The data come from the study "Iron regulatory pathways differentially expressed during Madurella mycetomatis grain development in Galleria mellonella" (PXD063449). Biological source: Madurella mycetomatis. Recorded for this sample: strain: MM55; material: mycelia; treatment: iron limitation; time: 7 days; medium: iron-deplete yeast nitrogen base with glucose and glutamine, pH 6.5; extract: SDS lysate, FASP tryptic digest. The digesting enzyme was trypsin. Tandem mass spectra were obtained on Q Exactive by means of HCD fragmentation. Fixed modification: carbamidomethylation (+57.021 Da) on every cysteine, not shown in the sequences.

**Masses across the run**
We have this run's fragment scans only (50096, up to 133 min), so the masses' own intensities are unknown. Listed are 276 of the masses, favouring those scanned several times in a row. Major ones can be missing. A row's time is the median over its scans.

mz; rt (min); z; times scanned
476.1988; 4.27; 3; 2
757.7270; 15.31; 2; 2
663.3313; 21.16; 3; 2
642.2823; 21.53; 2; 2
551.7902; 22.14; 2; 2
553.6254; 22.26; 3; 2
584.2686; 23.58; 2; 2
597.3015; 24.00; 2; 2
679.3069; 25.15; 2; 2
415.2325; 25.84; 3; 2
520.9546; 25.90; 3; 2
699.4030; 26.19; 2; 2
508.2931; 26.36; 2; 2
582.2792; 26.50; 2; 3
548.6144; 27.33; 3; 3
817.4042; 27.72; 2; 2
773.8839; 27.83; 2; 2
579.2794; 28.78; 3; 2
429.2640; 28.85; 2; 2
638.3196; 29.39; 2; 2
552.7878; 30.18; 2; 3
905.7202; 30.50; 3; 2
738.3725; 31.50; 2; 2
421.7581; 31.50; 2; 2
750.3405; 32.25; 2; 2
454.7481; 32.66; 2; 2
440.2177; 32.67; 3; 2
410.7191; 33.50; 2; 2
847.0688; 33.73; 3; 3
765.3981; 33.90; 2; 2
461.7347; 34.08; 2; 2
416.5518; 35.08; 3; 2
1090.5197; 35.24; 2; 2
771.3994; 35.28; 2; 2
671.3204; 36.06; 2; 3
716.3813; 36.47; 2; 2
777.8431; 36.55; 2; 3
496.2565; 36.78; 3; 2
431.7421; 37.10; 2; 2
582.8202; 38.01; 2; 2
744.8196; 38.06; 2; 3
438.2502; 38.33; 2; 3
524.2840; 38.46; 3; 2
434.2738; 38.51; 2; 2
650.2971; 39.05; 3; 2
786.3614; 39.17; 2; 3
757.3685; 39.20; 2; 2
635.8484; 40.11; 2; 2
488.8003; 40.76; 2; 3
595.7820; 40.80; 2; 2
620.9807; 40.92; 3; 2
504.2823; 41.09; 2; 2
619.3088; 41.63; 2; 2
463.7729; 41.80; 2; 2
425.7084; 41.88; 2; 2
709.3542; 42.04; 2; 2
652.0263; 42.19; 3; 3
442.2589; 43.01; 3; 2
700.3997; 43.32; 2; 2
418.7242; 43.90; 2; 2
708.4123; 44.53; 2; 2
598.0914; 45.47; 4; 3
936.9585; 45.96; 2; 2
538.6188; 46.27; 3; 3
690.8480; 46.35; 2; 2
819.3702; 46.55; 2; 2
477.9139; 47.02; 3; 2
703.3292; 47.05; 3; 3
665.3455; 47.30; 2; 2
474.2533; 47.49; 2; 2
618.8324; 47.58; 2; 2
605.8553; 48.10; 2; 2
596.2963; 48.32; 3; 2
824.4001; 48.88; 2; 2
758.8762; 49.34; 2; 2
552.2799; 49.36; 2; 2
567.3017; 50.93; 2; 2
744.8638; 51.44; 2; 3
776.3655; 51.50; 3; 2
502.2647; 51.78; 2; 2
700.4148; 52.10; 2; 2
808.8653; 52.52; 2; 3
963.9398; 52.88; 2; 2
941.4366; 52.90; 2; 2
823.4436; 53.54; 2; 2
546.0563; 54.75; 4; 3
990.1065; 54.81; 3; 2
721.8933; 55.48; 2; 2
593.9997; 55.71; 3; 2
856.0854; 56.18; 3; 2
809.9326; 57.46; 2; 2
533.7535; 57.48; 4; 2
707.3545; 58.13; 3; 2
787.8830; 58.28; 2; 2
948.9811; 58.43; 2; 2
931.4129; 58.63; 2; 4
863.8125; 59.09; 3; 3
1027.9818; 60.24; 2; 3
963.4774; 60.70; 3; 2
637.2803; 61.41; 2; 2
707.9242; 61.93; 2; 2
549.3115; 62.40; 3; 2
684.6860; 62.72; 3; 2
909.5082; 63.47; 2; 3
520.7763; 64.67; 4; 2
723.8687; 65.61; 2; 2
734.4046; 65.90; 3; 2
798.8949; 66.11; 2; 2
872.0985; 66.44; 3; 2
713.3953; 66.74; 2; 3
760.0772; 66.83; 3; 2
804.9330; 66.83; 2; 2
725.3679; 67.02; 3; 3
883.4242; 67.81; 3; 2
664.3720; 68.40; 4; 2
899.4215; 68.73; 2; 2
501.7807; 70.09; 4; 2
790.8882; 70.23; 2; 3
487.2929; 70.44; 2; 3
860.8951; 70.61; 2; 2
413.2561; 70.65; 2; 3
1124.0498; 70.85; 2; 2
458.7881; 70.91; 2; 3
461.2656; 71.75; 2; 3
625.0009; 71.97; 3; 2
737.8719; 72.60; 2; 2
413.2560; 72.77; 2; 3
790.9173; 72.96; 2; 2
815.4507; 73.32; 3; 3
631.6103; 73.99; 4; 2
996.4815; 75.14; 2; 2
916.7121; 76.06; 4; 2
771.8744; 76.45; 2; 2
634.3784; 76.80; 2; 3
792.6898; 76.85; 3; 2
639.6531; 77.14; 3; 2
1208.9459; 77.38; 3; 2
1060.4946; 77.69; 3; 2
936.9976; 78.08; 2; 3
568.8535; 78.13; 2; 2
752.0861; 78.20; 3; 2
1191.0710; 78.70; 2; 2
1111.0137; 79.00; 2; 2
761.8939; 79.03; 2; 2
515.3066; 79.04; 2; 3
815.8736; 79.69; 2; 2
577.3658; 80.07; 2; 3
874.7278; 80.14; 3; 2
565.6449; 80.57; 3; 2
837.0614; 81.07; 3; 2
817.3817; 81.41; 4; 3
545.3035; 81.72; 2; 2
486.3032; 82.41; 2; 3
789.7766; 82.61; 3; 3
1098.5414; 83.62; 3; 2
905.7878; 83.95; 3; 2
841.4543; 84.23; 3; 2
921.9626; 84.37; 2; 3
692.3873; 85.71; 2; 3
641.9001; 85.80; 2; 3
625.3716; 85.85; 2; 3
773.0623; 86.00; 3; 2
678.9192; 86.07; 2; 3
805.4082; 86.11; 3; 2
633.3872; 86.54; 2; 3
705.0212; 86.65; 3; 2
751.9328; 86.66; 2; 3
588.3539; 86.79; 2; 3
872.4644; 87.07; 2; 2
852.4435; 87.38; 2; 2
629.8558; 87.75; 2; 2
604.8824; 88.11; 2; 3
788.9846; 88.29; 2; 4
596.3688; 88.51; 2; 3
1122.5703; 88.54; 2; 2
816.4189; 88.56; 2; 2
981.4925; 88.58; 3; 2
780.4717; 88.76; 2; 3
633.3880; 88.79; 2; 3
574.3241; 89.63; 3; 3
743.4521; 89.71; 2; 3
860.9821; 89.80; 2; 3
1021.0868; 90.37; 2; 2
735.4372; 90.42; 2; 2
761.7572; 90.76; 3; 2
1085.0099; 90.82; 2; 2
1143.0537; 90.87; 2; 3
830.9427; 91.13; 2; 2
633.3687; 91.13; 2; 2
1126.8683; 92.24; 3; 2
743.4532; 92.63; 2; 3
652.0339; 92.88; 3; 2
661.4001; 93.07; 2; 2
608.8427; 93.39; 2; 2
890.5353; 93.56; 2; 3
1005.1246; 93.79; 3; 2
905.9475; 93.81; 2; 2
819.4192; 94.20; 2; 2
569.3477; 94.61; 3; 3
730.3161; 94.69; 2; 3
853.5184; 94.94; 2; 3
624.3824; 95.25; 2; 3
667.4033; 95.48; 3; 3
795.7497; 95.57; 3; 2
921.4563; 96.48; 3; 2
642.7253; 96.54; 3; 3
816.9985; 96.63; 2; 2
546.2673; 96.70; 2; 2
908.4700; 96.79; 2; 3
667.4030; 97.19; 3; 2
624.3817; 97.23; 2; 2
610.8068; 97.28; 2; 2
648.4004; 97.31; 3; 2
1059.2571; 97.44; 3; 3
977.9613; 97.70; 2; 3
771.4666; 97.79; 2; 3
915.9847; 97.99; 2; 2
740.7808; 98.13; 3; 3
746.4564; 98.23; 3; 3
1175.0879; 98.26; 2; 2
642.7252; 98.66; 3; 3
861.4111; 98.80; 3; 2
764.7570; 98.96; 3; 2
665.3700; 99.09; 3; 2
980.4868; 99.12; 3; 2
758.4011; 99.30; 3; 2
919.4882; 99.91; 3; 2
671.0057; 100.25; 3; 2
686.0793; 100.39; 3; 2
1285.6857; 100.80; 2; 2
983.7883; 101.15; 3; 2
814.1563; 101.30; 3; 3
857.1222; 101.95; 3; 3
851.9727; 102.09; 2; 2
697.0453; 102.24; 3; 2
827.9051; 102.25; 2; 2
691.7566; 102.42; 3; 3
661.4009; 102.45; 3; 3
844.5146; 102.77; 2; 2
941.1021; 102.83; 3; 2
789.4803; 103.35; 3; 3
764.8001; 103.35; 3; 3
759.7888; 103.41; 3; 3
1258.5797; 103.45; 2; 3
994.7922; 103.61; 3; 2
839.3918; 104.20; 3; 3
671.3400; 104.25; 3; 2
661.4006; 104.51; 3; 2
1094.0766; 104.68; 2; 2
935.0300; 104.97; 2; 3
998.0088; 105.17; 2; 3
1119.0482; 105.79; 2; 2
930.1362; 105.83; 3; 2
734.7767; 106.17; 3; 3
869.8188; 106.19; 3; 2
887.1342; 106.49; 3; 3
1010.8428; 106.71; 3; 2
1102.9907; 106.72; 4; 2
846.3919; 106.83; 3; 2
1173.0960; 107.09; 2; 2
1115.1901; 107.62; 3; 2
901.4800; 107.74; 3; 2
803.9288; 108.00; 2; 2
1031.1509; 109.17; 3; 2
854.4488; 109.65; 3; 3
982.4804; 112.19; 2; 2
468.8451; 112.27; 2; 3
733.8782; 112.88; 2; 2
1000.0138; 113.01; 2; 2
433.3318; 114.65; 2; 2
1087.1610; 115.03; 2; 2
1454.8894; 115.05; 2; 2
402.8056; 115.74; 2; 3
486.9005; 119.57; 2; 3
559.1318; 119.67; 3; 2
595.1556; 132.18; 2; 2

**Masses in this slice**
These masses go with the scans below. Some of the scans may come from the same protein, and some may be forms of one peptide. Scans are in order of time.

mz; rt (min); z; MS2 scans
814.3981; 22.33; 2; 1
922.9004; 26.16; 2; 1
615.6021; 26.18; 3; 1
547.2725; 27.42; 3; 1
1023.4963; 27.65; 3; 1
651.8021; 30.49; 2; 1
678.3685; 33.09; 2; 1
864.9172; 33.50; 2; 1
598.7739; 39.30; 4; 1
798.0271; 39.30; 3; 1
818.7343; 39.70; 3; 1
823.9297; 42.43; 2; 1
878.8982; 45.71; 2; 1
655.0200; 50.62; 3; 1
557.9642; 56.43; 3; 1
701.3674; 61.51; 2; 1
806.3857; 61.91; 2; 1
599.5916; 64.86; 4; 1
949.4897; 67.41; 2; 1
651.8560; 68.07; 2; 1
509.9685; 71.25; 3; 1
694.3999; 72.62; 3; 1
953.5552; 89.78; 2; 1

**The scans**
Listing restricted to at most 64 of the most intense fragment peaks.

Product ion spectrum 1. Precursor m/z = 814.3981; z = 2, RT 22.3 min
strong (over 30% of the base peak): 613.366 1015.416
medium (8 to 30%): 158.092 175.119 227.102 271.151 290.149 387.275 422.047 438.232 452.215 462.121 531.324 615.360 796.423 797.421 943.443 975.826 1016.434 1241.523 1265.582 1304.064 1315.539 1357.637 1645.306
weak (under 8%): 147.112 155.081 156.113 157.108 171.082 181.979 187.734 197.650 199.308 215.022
Rank 1: GGRPSGMEQDPEVIR
P(correct): 90%
From: DNA damage-inducible protein 1 (MMYC01_205554, A0A175W132)
Matched peaks:
- 175.12: y1
- 387.28: y3
- 613.37: y5
- 1357.64: y12
- 271.15: b3
- 1241.52: b12
- 157.11: y1-H2O
- 158.09: y1-NH3
- 227.10: internal PE

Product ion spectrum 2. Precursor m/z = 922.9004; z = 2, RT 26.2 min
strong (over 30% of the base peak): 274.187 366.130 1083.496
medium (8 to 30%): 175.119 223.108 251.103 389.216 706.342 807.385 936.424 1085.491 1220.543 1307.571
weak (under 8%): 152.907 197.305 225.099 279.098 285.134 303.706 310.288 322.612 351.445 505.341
Rank 1: SYDATSHFETTTDDVR
P(correct): 99%
From: Rab GDP-dissociation inhibitor (MMYC01_205551, A0A175W1P7)
Matched peaks:
- 175.12: y1
- 274.19: y2
- 389.22: y3
- 706.34: y6
- 807.39: y7
- 936.42: y8
- 1083.50: y9
- 1220.54: y10
- 251.10: b2
- 366.13: b3
- 223.11: a2
- 225.10: internal SH
- 279.10: internal YD
- 285.13: internal HF

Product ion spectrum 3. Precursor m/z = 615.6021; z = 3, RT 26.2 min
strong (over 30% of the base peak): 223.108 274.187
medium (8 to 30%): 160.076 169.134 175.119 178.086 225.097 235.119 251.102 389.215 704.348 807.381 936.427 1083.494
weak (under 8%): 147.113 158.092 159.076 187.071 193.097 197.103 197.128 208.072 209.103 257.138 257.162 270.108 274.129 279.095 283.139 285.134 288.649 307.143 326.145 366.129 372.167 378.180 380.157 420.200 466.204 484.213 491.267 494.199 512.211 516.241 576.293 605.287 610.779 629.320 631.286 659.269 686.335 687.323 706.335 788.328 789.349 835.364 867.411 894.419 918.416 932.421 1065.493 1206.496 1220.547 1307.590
The same neutral mass as scan 2, at another charge and at about the same time. Shared peaks include scan 2's y1, y2, y3, y6, y7, y8, y9 and y10.
Rank 1: SYDATSHFETTTDDVR
P(correct): 99%
From: Rab GDP-dissociation inhibitor (MMYC01_205551, A0A175W1P7)
Matched peaks:
- 175.12: y1
- 274.19: y2
- 389.22: y3
- 605.29: y5
- 706.34: y6
- 807.38: y7
- 936.43: y8
- 1083.49: y9
- 1220.55: y10
- 610.78: y10 2+
- 1307.59: y11
- 251.10: b2
- 366.13: b3
- 158.09: y1-NH3
- 257.16: y2-NH3
- 918.42: y8-H2O
- 1065.49: y9-H2O
- 789.35: y14-NH3 2+
- 223.11: a2
- 159.08: internal DA-CO
- 187.07: internal DA
- 197.10: internal SH-CO
- 225.10: internal SH
- 257.14: internal HF-CO
- 279.10: internal YD
- 285.13: internal HF
- 326.15: internal TSH
- 372.17: internal SHF

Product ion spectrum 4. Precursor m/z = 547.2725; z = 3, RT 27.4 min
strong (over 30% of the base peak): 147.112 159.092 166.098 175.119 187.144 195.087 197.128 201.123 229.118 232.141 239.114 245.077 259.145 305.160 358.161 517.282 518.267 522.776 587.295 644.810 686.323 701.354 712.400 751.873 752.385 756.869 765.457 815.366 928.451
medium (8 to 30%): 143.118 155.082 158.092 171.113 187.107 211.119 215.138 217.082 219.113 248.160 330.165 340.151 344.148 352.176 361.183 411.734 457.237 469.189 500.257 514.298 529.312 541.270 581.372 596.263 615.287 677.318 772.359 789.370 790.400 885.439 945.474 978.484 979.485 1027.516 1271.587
Rank 1: HTIDEVLEADREGR
P(correct): 99%
From: Branched-chain-amino-acid aminotransferase (MMYC01_209154, A0A175VSQ7)
Matched peaks:
- 175.12: y1
- 232.14: y2
- 361.18: y3
- 517.28: y4
- 259.15: y4 2+
- 352.18: y6 2+
- 945.47: y8
- 522.78: y9 2+
- 587.30: y10 2+
- 644.81: y11 2+
- 701.35: y12 2+
- 751.87: y13 2+
- 239.11: b2
- 596.26: b5
- 158.09: y1-NH3
- 500.26: y4-NH3
- 615.29: y5-NH3
- 686.32: y6-NH3
- 815.37: y7-NH3
- 928.45: y8-NH3
- 1027.52: y9-NH3
- 1271.59: y11-NH3
- 677.32: b6-H2O
- 790.40: b7-H2O
- 211.12: a2
- 541.27: precursor-H2O 3+
- 187.14: internal TI-CO
- 197.13: internal TI-H2O
- 201.12: internal ID-CO
- 215.14: internal TI
- 217.08: internal DE-CO
- 229.12: internal ID
- 245.08: internal DE
- 330.17: internal TID
- 340.15: internal IDE-H2O
- 344.15: internal DEV
- 358.16: internal IDE

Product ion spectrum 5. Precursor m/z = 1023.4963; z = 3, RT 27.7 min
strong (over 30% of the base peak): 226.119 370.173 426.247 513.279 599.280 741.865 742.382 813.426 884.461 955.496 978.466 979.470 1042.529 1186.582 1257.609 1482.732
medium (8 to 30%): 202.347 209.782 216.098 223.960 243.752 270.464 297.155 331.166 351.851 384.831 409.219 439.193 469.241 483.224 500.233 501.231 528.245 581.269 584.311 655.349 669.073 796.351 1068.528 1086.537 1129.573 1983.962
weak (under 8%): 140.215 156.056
Rank 1: SGAVTAPSGSGAAAPSSGATPQAGSSAAASAASPGPR picked at isotope +1
P(correct): 90%
From: DNA damage-inducible protein 1 (MMYC01_205554, A0A175W132)
Matched peaks:
- 426.25: y4
- 513.28: y5
- 655.35: y7
- 742.38: y8
- 813.43: y9
- 884.46: y10
- 955.50: y11
- 1042.53: y12
- 1129.57: y13
- 1186.58: y14
- 1257.61: y15
- 1482.73: y17
- 741.87: y17 2+
- 216.10: b3
- 584.31: b7
- 409.22: y4-NH3
- 297.16: b4-H2O
- 469.24: b6-H2O
- 226.12: internal PQ
- 501.23: internal PSSGAT
- 528.25: internal PQAGSS

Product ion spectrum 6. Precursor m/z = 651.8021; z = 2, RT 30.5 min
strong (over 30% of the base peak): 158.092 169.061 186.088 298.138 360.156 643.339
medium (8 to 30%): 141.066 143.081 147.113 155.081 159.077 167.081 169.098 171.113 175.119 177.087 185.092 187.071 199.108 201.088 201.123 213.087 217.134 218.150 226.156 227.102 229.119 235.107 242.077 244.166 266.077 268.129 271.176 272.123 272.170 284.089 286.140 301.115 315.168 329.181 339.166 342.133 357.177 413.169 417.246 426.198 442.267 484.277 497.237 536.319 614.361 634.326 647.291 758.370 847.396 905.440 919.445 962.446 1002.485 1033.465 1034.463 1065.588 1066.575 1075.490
Rank 1: NADPFDPEAQAK
P(correct): 99%
From: DNA damage-inducible protein 1 (MMYC01_205554, A0A175W132)
Matched peaks:
- 147.11: y1
- 218.15: y2
- 417.25: y4
- 643.34: y6
- 758.37: y7
- 905.44: y8
- 1002.49: y9
- 186.09: b2
- 301.12: b3
- 201.12: y2-NH3
- 329.18: y3-NH3
- 169.06: b2-NH3
- 284.09: b3-NH3
- 158.09: a2
- 298.14: internal PEA
- 360.16: internal DPF
- 413.17: internal DPEA
- 426.20: internal PEAQ
- 497.24: internal PEAQA

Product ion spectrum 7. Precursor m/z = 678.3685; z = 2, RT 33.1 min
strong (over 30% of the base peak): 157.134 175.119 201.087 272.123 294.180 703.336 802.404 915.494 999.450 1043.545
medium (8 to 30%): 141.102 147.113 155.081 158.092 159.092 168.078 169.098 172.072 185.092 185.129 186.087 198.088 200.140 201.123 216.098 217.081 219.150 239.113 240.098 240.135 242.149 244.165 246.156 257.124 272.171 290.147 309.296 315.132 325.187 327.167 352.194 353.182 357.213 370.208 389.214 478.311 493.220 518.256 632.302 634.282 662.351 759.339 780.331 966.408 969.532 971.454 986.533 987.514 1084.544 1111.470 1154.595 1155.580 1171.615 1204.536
Rank 1: ALQGAIVANEVDR
P(correct): 99%
From: Nuclear pore complex protein (MMYC01_202817, A0A175W865)
Matched peaks:
- 175.12: y1
- 290.15: y2
- 389.21: y3
- 518.26: y4
- 632.30: y5
- 703.34: y6
- 802.40: y7
- 915.49: y8
- 986.53: y9
- 1043.55: y10
- 1171.62: y11
- 185.13: b2
- 370.21: b4
- 158.09: y1-NH3
- 1154.60: y11-NH3
- 352.19: b4-H2O
- 353.18: b4-NH3
- 157.13: a2
- 186.09: internal QG
- 242.15: internal LQ
- 257.12: internal QGA
- 315.13: internal ANE

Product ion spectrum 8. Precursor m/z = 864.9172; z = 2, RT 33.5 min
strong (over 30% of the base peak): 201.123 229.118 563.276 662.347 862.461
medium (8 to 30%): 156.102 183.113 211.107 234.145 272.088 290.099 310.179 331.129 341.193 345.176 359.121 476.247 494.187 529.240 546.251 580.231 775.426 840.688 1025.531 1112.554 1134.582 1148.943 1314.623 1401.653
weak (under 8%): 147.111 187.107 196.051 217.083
Rank 1: EVVSSDSYSLVSNQSK
P(correct): 99%
From: Rhodopsin domain-containing protein (MMYC01_203048, A0A175W5Z8)
Matched peaks:
- 147.11: y1
- 234.15: y2
- 476.25: y4
- 563.28: y5
- 662.35: y6
- 775.43: y7
- 862.46: y8
- 1025.53: y9
- 1112.55: y10
- 1314.62: y12
- 1401.65: y13
- 229.12: b2
- 345.18: y3-NH3
- 546.25: y5-NH3
- 211.11: b2-H2O
- 310.18: b3-H2O
- 201.12: a2
- 187.11: internal VS
- 272.09: internal SSD-H2O
- 290.10: internal SSD

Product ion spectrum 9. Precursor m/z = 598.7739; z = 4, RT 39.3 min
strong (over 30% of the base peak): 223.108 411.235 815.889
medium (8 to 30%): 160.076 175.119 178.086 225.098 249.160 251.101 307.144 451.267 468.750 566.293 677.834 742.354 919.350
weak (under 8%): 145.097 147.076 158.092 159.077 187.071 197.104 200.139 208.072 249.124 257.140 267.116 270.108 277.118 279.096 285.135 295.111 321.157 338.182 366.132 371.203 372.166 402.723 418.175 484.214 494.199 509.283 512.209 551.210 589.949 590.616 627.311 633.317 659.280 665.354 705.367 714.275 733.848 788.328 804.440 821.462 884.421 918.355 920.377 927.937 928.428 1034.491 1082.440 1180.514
Relative to scan 2, the neutral mass is about 547.28 Da heavier. Recurring here: that scan's b2, b3 and y1. Moved by the same mass: that scan's y2 to 821.46 (y6 here).
Rank 1: SYDATSHFETTTDDVRDIYR
P(correct): 99%
From: Rab GDP-dissociation inhibitor (MMYC01_205551, A0A175W1P7)
Matched peaks:
- 175.12: y1
- 338.18: y2
- 451.27: y3
- 566.29: y4
- 821.46: y6
- 411.24: y6 2+
- 468.75: y7 2+
- 627.31: y10 2+
- 677.83: y11 2+
- 742.35: y12 2+
- 815.89: y13 2+
- 884.42: y14 2+
- 589.95: y14 3+
- 927.94: y15 2+
- 251.10: b2
- 366.13: b3
- 158.09: y1-NH3
- 321.16: y2-NH3
- 705.37: y5-NH3
- 804.44: y6-NH3
- 402.72: y6-NH3 2+
- 1034.49: y8-NH3
- 733.85: y12-NH3 2+
- 223.11: a2
- 159.08: internal DA-CO
- 187.07: internal DA
- 197.10: internal SH-CO
- 225.10: internal SH
- 249.12: internal FE-CO
- 257.14: internal HF-CO
- 277.12: internal FE
- 279.10: internal YD
- 285.14: internal HF
- 371.20: internal DVR
- 372.17: internal SHF

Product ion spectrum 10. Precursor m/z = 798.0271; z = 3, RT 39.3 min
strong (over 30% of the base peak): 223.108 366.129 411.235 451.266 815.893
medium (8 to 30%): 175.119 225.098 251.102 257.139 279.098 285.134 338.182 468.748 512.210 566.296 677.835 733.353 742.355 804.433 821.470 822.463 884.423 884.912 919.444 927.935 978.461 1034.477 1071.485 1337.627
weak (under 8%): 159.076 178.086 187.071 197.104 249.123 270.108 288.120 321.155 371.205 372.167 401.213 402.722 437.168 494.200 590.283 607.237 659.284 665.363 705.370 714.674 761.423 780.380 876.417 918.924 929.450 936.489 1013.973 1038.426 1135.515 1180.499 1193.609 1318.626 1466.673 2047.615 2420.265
Same neutral mass as scan 9, in a different charge state and at about the same time. Recurring here: that scan's y6, y6 2+, y7 2+, y11 2+, y12 2+, y13 2+, y14 2+ and y15 2+.
Rank 1: SYDATSHFETTTDDVRDIYR
P(correct): 99%
From: Rab GDP-dissociation inhibitor (MMYC01_205551, A0A175W1P7)
Matched peaks:
- 175.12: y1
- 338.18: y2
- 451.27: y3
- 566.30: y4
- 821.47: y6
- 411.24: y6 2+
- 936.49: y7
- 468.75: y7 2+
- 677.84: y11 2+
- 742.36: y12 2+
- 815.89: y13 2+
- 884.42: y14 2+
- 927.94: y15 2+
- 978.46: y16 2+
- 1013.97: y17 2+
- 1071.49: y18 2+
- 251.10: b2
- 366.13: b3
- 437.17: b4
- 1038.43: b9
- 321.16: y2-NH3
- 705.37: y5-NH3
- 804.43: y6-NH3
- 402.72: y6-NH3 2+
- 1034.48: y8-NH3
- 1337.63: y11-NH3
- 1466.67: y12-NH3
- 733.35: y12-H2O 2+
- 918.92: y15-H2O 2+
- 607.24: b6-H2O
- 223.11: a2
- 159.08: internal DA-CO
- 187.07: internal DA
- 197.10: internal SH-CO
- 225.10: internal SH
- 257.14: internal HF-CO
- 270.11: internal DAT-H2O
- 279.10: internal YD
- 285.13: internal HF
- 288.12: internal DAT
- 371.21: internal DVR
- 372.17: internal SHF

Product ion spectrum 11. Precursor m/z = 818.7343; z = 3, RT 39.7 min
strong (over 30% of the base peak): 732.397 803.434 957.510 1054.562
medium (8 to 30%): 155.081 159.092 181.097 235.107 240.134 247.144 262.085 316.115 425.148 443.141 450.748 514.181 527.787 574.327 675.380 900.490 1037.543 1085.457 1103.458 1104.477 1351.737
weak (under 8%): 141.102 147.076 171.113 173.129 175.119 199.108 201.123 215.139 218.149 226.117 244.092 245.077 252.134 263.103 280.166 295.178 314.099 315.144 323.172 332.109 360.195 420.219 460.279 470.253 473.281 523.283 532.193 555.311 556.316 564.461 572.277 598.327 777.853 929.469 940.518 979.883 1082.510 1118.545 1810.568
Rank 1: ESDEAWQKEPTVPGPAGTTIGQR
P(correct): 99%
From: DNA damage-inducible protein 1 (MMYC01_205554, A0A175W132)
Matched peaks:
- 175.12: y1
- 360.20: y3
- 473.28: y4
- 574.33: y5
- 675.38: y6
- 732.40: y7
- 803.43: y8
- 900.49: y9
- 450.75: y9 2+
- 957.51: y10
- 1054.56: y11
- 527.79: y11 2+
- 1351.74: y14
- 332.11: b3
- 532.19: b5
- 1103.46: b9
- 777.85: b14 2+
- 556.32: y5-H2O
- 470.25: y10-H2O 2+
- 1037.54: y11-NH3
- 314.10: b3-H2O
- 443.14: b4-H2O
- 514.18: b5-H2O
- 1085.46: b9-H2O
- 155.08: internal PG
- 171.11: internal IG
- 173.13: internal TV-CO
- 181.10: internal PT-H2O
- 199.11: internal PT
- 201.12: internal TV
- 215.14: internal TI
- 226.12: internal GPA
- 245.08: internal DE
- 252.13: internal PGP
- 315.14: internal WQ
- 316.12: internal DEA
- 323.17: internal PGPA
- 572.28: internal WQKE
- 159.09: immonium W

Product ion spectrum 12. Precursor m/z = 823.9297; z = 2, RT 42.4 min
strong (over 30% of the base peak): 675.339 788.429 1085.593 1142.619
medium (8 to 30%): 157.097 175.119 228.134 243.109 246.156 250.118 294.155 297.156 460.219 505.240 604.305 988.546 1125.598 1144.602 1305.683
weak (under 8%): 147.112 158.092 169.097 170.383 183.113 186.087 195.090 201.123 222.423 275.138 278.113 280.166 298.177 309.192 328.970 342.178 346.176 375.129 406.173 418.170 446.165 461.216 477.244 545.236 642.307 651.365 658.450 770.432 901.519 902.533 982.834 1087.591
Rank 1: VGANYGPSLLATQEAR
P(correct): 99%
From: Branched-chain-amino-acid aminotransferase (MMYC01_209154, A0A175VSQ7)
Matched peaks:
- 175.12: y1
- 246.16: y2
- 604.31: y5
- 675.34: y6
- 788.43: y7
- 901.52: y8
- 988.55: y9
- 1085.59: y10
- 1142.62: y11
- 1305.68: y12
- 157.10: b2
- 228.13: b3
- 342.18: b4
- 505.24: b5
- 1144.60: b12
- 158.09: y1-NH3
- 1125.60: y11-NH3
- 545.24: b6-NH3
- 477.24: a5
- 183.11: internal SL-H2O
- 186.09: internal AN
- 201.12: internal SL
- 243.11: internal GAN
- 250.12: internal NY-CO
- 278.11: internal NY
- 280.17: internal PSL-H2O
- 298.18: internal PSL
- 406.17: internal GANY

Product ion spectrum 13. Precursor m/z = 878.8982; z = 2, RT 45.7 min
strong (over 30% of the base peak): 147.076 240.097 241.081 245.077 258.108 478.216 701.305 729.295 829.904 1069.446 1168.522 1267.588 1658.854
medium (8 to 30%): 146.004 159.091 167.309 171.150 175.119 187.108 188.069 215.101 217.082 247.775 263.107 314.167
Rank 1: YGNEQHPWGVVVDEQ
P(correct): 90%
From: Branched-chain-amino-acid aminotransferase (MMYC01_209154, A0A175VSQ7)
Matched peaks:
- 147.08: y1
- 729.30: b6
- 1069.45: b9
- 1168.52: b10
- 1267.59: b11
- 258.11: y2-H2O
- 701.31: a6
- 187.11: internal VD-CO
- 215.10: internal VD
- 217.08: internal DE-CO
- 245.08: internal DE
- 478.22: internal HPWG
- 159.09: immonium W

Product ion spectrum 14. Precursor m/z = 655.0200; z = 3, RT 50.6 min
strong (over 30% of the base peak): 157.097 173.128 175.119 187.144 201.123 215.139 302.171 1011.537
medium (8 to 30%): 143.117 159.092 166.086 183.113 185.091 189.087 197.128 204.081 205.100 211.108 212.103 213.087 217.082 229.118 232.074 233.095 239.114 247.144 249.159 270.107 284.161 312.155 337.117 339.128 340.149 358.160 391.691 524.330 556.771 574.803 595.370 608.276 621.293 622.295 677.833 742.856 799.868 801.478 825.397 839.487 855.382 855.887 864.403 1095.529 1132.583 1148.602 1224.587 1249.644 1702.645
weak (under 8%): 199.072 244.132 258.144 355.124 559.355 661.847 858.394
Rank 1: TLSELGITHGDMLALHVR
P(correct): 99%
From: DNA damage-inducible protein 1 (MMYC01_205554, A0A175W132)
Matched peaks:
- 175.12: y1
- 524.33: y4
- 595.37: y5
- 839.49: y7
- 1011.54: y9
- 1148.60: y10
- 574.80: y10 2+
- 1249.64: y11
- 215.14: b2
- 302.17: b3
- 197.13: b2-H2O
- 284.16: b3-H2O
- 187.14: a2

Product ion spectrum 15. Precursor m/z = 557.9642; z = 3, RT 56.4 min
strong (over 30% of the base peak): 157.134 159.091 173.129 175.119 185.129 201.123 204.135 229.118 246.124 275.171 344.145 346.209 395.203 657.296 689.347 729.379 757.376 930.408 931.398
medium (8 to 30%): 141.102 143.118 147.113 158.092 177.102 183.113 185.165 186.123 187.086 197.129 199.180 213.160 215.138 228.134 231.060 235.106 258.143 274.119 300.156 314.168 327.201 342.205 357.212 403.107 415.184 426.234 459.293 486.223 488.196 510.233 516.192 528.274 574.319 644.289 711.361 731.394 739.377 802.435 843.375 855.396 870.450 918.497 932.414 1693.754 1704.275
Rank 1: KIDDDGLLLDDIAAGK
P(correct): 99%
From: Rhodopsin domain-containing protein (MMYC01_204045, A0A175W6P1)
Matched peaks:
- 147.11: y1
- 204.14: y2
- 275.17: y3
- 346.21: y4
- 459.29: y5
- 574.32: y6
- 689.35: y7
- 802.44: y8
- 357.21: b3
- 644.29: b6
- 757.38: b7
- 870.45: b8
- 186.12: y2-H2O
- 258.14: y3-NH3
- 729.38: a7
- 300.16: internal DIA
- 342.21: internal LLD
- 344.15: internal IDD
- 403.11: internal DDDG
- 415.18: internal DDIA

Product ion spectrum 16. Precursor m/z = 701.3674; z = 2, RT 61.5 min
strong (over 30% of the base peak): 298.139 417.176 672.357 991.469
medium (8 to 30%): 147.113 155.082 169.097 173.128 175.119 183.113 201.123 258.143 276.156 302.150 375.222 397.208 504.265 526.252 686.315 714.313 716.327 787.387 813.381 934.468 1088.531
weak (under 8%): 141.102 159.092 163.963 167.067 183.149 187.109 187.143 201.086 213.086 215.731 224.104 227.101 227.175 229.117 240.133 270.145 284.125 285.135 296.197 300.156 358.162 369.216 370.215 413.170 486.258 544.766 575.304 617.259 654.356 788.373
Rank 1: ISLPGFDPAEVEK
P(correct): 99%
From: Branched-chain-amino-acid aminotransferase (MMYC01_209154, A0A175VSQ7)
Matched peaks:
- 147.11: y1
- 276.16: y2
- 375.22: y3
- 504.27: y4
- 575.30: y5
- 672.36: y6
- 787.39: y7
- 934.47: y8
- 991.47: y9
- 1088.53: y10
- 544.77: y10 2+
- 201.12: b2
- 258.14: y2-H2O
- 486.26: y4-H2O
- 654.36: y6-H2O
- 183.11: b2-H2O
- 296.20: b3-H2O
- 173.13: a2
- 141.10: internal PA-CO
- 155.08: internal PG
- 169.10: internal PA
- 201.09: internal AE
- 213.09: internal DP
- 229.12: internal EV
- 284.13: internal DPA
- 298.14: internal PAE
- 300.16: internal AEV
- 302.15: internal PGF
- 358.16: internal EVE
- 397.21: internal PAEV
- 413.17: internal DPAE
- 417.18: internal PGFD
- 526.25: internal PAEVE

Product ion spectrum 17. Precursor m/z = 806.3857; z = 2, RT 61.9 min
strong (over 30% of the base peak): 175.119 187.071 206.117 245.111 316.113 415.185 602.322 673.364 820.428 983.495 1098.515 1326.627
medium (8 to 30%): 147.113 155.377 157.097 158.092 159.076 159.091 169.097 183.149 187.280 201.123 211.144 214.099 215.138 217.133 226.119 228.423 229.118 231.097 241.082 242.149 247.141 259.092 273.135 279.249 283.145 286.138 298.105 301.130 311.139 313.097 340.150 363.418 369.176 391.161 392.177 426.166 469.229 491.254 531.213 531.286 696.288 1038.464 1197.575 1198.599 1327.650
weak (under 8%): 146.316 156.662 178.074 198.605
Rank 1: VGEEVDYFAAQLDR
P(correct): 99%
From: Nuclear pore complex protein (MMYC01_202817, A0A175W865)
Matched peaks:
- 175.12: y1
- 531.29: y4
- 602.32: y5
- 673.36: y6
- 820.43: y7
- 983.50: y8
- 1098.52: y9
- 1197.58: y10
- 1326.63: y11
- 157.10: b2
- 286.14: b3
- 415.19: b4
- 158.09: y1-NH3
- 159.08: internal GE-CO
- 187.07: internal GE
- 201.12: internal EV-CO
- 229.12: internal EV
- 231.10: internal EE-CO
- 241.08: internal EE-H2O
- 242.15: internal QL
- 259.09: internal EE
- 283.15: internal YF-CO
- 311.14: internal YF
- 316.11: internal GEE
- 426.17: internal DYF

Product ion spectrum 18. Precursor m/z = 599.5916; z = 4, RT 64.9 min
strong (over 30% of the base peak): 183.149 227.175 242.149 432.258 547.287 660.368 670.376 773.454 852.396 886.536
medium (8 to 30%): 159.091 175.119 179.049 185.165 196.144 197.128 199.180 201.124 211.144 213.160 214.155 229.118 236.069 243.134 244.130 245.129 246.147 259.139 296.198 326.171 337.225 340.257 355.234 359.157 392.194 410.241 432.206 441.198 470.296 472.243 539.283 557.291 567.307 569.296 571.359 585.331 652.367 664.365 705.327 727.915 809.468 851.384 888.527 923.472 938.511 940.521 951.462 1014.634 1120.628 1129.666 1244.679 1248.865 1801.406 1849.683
Rank 1: EGKLELVTAPLDDKLILDGVTR
P(correct): 99%
From: Branched-chain-amino-acid aminotransferase (MMYC01_209154, A0A175VSQ7)
Matched peaks:
- 175.12: y1
- 432.26: y4
- 547.29: y5
- 660.37: y6
- 773.45: y7
- 886.54: y8
- 1014.63: y9
- 1129.67: y10
- 1244.68: y11
- 727.92: y13 2+
- 557.29: b5
- 670.38: b6
- 259.14: y2-NH3
- 410.24: b4-H2O
- 539.28: b5-H2O
- 652.37: b6-H2O
- 183.15: internal PL-CO
- 185.17: internal LV-CO
- 199.18: internal LI-CO
- 201.12: internal VT
- 211.14: internal PL
- 213.16: internal LV
- 227.18: internal LI
- 229.12: internal LD
- 243.13: internal LE
- 244.13: internal DK
- 326.17: internal PLD
- 340.26: internal LIL
- 359.16: internal DDK
- 441.20: internal PLDD
- 470.30: internal DKLI
- 472.24: internal LDDK
- 569.30: internal PLDDK

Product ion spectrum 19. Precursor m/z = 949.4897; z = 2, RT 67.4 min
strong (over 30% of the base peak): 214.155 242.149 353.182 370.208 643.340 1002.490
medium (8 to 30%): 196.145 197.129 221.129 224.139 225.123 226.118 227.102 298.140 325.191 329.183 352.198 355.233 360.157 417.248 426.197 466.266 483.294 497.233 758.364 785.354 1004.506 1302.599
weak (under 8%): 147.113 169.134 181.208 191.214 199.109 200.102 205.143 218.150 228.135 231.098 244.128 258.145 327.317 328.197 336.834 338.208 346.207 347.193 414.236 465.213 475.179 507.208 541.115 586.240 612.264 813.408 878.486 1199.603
Against scan 6, this peptide measures about 595.38 Da heavier. Shared peaks include that scan's y1, y2, y4, y6, y7 and y9.
Rank 1: QIQLLNADPFDPEAQAK
P(correct): 99%
From: DNA damage-inducible protein 1 (MMYC01_205554, A0A175W132)
Matched peaks:
- 147.11: y1
- 218.15: y2
- 346.21: y3
- 417.25: y4
- 643.34: y6
- 758.36: y7
- 1002.49: y9
- 1302.60: y12
- 242.15: b2
- 370.21: b3
- 483.29: b4
- 328.20: y3-H2O
- 329.18: y3-NH3
- 224.14: b2-H2O
- 225.12: b2-NH3
- 352.20: b3-H2O
- 353.18: b3-NH3
- 466.27: b4-NH3
- 214.16: a2
- 199.11: internal PE-CO
- 200.10: internal AQ
- 227.10: internal PE
- 228.14: internal LN
- 298.14: internal PEA
- 355.23: internal IQL
- 360.16: internal DPF
- 426.20: internal PEAQ
- 497.23: internal PEAQA

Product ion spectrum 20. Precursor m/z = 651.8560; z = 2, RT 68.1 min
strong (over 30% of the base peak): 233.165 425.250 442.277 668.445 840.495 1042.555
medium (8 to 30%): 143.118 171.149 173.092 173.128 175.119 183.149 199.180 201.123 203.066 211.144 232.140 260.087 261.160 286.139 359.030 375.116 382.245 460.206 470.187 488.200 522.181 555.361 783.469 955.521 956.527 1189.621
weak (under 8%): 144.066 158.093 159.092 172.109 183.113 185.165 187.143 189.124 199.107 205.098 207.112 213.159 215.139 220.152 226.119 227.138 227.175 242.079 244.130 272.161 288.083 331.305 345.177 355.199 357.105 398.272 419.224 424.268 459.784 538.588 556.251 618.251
Rank 1: LFSDGDLIPLGR
P(correct): 99%
From: Ferrochelatase (MMYC01_203677, A0A175W607)
Matched peaks:
- 175.12: y1
- 232.14: y2
- 442.28: y4
- 555.36: y5
- 668.45: y6
- 783.47: y7
- 840.50: y8
- 955.52: y9
- 1042.56: y10
- 1189.62: y11
- 261.16: b2
- 158.09: y1-NH3
- 424.27: y4-H2O
- 425.25: y4-NH3
- 233.17: a2
- 183.15: internal IP-CO
- 199.18: internal LI-CO
- 203.07: internal SD
- 211.14: internal IP
- 227.18: internal LI
- 242.08: internal SDG-H2O
- 260.09: internal SDG
- 286.14: internal GDL
- 288.08: internal DGD
- 375.12: internal SDGD
- 956.53: y9 iso1

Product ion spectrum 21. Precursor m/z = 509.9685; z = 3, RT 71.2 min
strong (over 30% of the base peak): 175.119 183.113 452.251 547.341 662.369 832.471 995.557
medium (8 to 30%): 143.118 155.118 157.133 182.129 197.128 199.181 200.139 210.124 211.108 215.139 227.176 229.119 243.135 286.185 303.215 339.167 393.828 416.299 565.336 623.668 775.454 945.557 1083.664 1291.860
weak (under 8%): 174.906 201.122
Rank 1: QVELLLGLDMLKR
P(correct): 99%
From: DNA damage-inducible protein 1 (MMYC01_205554, A0A175W132)
Matched peaks:
- 175.12: y1
- 303.22: y2
- 416.30: y3
- 547.34: y4
- 662.37: y5
- 775.45: y6
- 832.47: y7
- 945.56: y8
- 286.19: y2-NH3
- 210.12: b2-H2O
- 211.11: b2-NH3
- 339.17: b3-H2O
- 452.25: b4-H2O
- 565.34: b5-H2O
- 200.14: a2
- 199.18: internal LL-CO
- 215.14: internal EL-CO
- 227.18: internal LL
- 229.12: internal VE
- 243.14: internal EL

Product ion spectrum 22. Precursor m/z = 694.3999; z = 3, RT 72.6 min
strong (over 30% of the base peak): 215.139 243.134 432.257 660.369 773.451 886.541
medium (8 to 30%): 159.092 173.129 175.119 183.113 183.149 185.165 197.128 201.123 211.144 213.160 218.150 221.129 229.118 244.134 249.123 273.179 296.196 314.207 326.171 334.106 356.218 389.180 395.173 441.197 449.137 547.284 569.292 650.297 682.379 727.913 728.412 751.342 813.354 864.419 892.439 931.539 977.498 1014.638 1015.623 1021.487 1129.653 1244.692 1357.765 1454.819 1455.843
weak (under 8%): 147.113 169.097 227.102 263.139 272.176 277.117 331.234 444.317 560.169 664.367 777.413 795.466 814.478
Against scan 18, this peptide measures about 314.16 Da lighter. Shared peaks include that scan's y5, y6, y7, y8, y9, y10, y11 and y13 2+. Moved by the same mass: scan 18's b5 to 243.13 (b2 here), b6 to 356.22 (b3 here).
Rank 1: LELVTAPLDDKLILDGVTR
P(correct): 99%
From: Branched-chain-amino-acid aminotransferase (MMYC01_209154, A0A175VSQ7)
Matched peaks:
- 175.12: y1
- 432.26: y4
- 547.28: y5
- 660.37: y6
- 773.45: y7
- 886.54: y8
- 1014.64: y9
- 1129.65: y10
- 1244.69: y11
- 1357.77: y12
- 1454.82: y13
- 727.91: y13 2+
- 243.13: b2
- 356.22: b3
- 215.14: a2
- 169.10: internal AP
- 173.13: internal VT-CO
- 183.11: internal VT-H2O
- 183.15: internal PL-CO
- 185.17: internal LV-CO
- 201.12: internal VT
- 211.14: internal PL
- 213.16: internal LV
- 229.12: internal LD
- 296.20: internal LVT-H2O
- 314.21: internal LVT
- 326.17: internal PLD
- 441.20: internal PLDD
- 569.29: internal PLDDK
- 682.38: internal PLDDKL
- 728.41: y13 2+ iso1
Likely co-fragmented peptide: KDYWGYTFEDSMDLIAK [z=3] - y1 147.11, y2 218.15, y3 331.23, y4 444.32, b5 650.30, y7 777.41, b6 813.35, y8 892.44, y9 1021.49

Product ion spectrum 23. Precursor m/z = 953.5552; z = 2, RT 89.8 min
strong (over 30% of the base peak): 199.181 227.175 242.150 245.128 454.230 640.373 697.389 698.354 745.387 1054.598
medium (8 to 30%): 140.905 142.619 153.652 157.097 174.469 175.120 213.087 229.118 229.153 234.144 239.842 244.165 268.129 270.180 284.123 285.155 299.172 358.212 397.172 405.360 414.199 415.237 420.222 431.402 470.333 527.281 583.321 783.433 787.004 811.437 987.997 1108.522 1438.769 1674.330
Rank 1: LIIQGVEVPFLGPADIPK
P(correct): 90%
From: DNA damage-inducible protein 1 (MMYC01_205554, A0A175W132)
Matched peaks:
- 244.17: y2
- 640.37: y6
- 697.39: y7
- 1054.60: y10
- 1438.77: y14
- 227.18: b2
- 199.18: a2
- 284.12: internal PAD
- 285.16: internal QGV
- 299.17: internal IQG
- 358.21: internal PFL
- 414.20: internal QGVE
- 583.32: internal PFLGPA

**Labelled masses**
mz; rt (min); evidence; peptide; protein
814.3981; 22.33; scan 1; GGRPSGMEQDPEVIR; DNA damage-inducible protein 1 (A0A175W132)
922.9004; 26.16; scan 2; SYDATSHFETTTDDVR; Rab GDP-dissociation inhibitor (A0A175W1P7)
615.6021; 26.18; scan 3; SYDATSHFETTTDDVR; Rab GDP-dissociation inhibitor (A0A175W1P7)
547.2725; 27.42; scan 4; HTIDEVLEADREGR; Branched-chain-amino-acid aminotransferase (A0A175VSQ7)
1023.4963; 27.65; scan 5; SGAVTAPSGSGAAAPSSGATPQAGSSAAASAASPGPR picked at isotope +1; DNA damage-inducible protein 1 (A0A175W132)
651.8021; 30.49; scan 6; NADPFDPEAQAK; DNA damage-inducible protein 1 (A0A175W132)
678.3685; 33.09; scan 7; ALQGAIVANEVDR; Nuclear pore complex protein (A0A175W865)
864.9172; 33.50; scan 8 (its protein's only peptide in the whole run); EVVSSDSYSLVSNQSK; Rhodopsin domain-containing protein (A0A175W5Z8) (rests on one peptide)
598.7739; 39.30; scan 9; SYDATSHFETTTDDVRDIYR; Rab GDP-dissociation inhibitor (A0A175W1P7)
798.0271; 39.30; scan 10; SYDATSHFETTTDDVRDIYR; Rab GDP-dissociation inhibitor (A0A175W1P7)
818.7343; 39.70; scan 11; ESDEAWQKEPTVPGPAGTTIGQR; DNA damage-inducible protein 1 (A0A175W132)
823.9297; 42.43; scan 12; VGANYGPSLLATQEAR; Branched-chain-amino-acid aminotransferase (A0A175VSQ7)
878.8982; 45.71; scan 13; YGNEQHPWGVVVDEQ; Branched-chain-amino-acid aminotransferase (A0A175VSQ7)
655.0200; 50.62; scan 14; TLSELGITHGDMLALHVR; DNA damage-inducible protein 1 (A0A175W132)
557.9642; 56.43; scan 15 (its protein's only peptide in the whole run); KIDDDGLLLDDIAAGK; Rhodopsin domain-containing protein (A0A175W6P1) (rests on one peptide)
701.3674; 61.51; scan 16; ISLPGFDPAEVEK; Branched-chain-amino-acid aminotransferase (A0A175VSQ7)
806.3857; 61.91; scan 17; VGEEVDYFAAQLDR; Nuclear pore complex protein (A0A175W865)
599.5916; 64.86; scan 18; EGKLELVTAPLDDKLILDGVTR; Branched-chain-amino-acid aminotransferase (A0A175VSQ7)
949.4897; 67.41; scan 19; QIQLLNADPFDPEAQAK; DNA damage-inducible protein 1 (A0A175W132)
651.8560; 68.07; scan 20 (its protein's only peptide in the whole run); LFSDGDLIPLGR; Ferrochelatase (A0A175W607) (rests on one peptide)
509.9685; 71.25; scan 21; QVELLLGLDMLKR; DNA damage-inducible protein 1 (A0A175W132)
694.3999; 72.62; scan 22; LELVTAPLDDKLILDGVTR; Branched-chain-amino-acid aminotransferase (A0A175VSQ7)
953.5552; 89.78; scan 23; LIIQGVEVPFLGPADIPK; DNA damage-inducible protein 1 (A0A175W132)

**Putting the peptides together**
- Scans 1, 5, 6, 11, 14, 19, 21 and 23: 8 peptides of DNA damage-inducible protein 1 (MMYC01_205554, A0A175W132). These scans cover residues 36-53, 77-91, 142-158, 270-282 and 294-371 of its 411 residues.
- Scans 2, 3, 9 and 10: 2 peptides of Rab GDP-dissociation inhibitor (MMYC01_205551, A0A175W1P7). These scans cover residues 23-42 of its 63 residues.
- Scans 4, 12, 13, 16, 18 and 22: 6 peptides of Branched-chain-amino-acid aminotransferase (MMYC01_209154, A0A175VSQ7). These scans cover residues 150-162, 247-262, 295-316, 338-351 and 402-416 of its 416 residues.
- Scans 7 and 17: 2 peptides of Nuclear pore complex protein (MMYC01_202817, A0A175W865). These scans cover residues 24-37 and 439-451 of its 926 residues.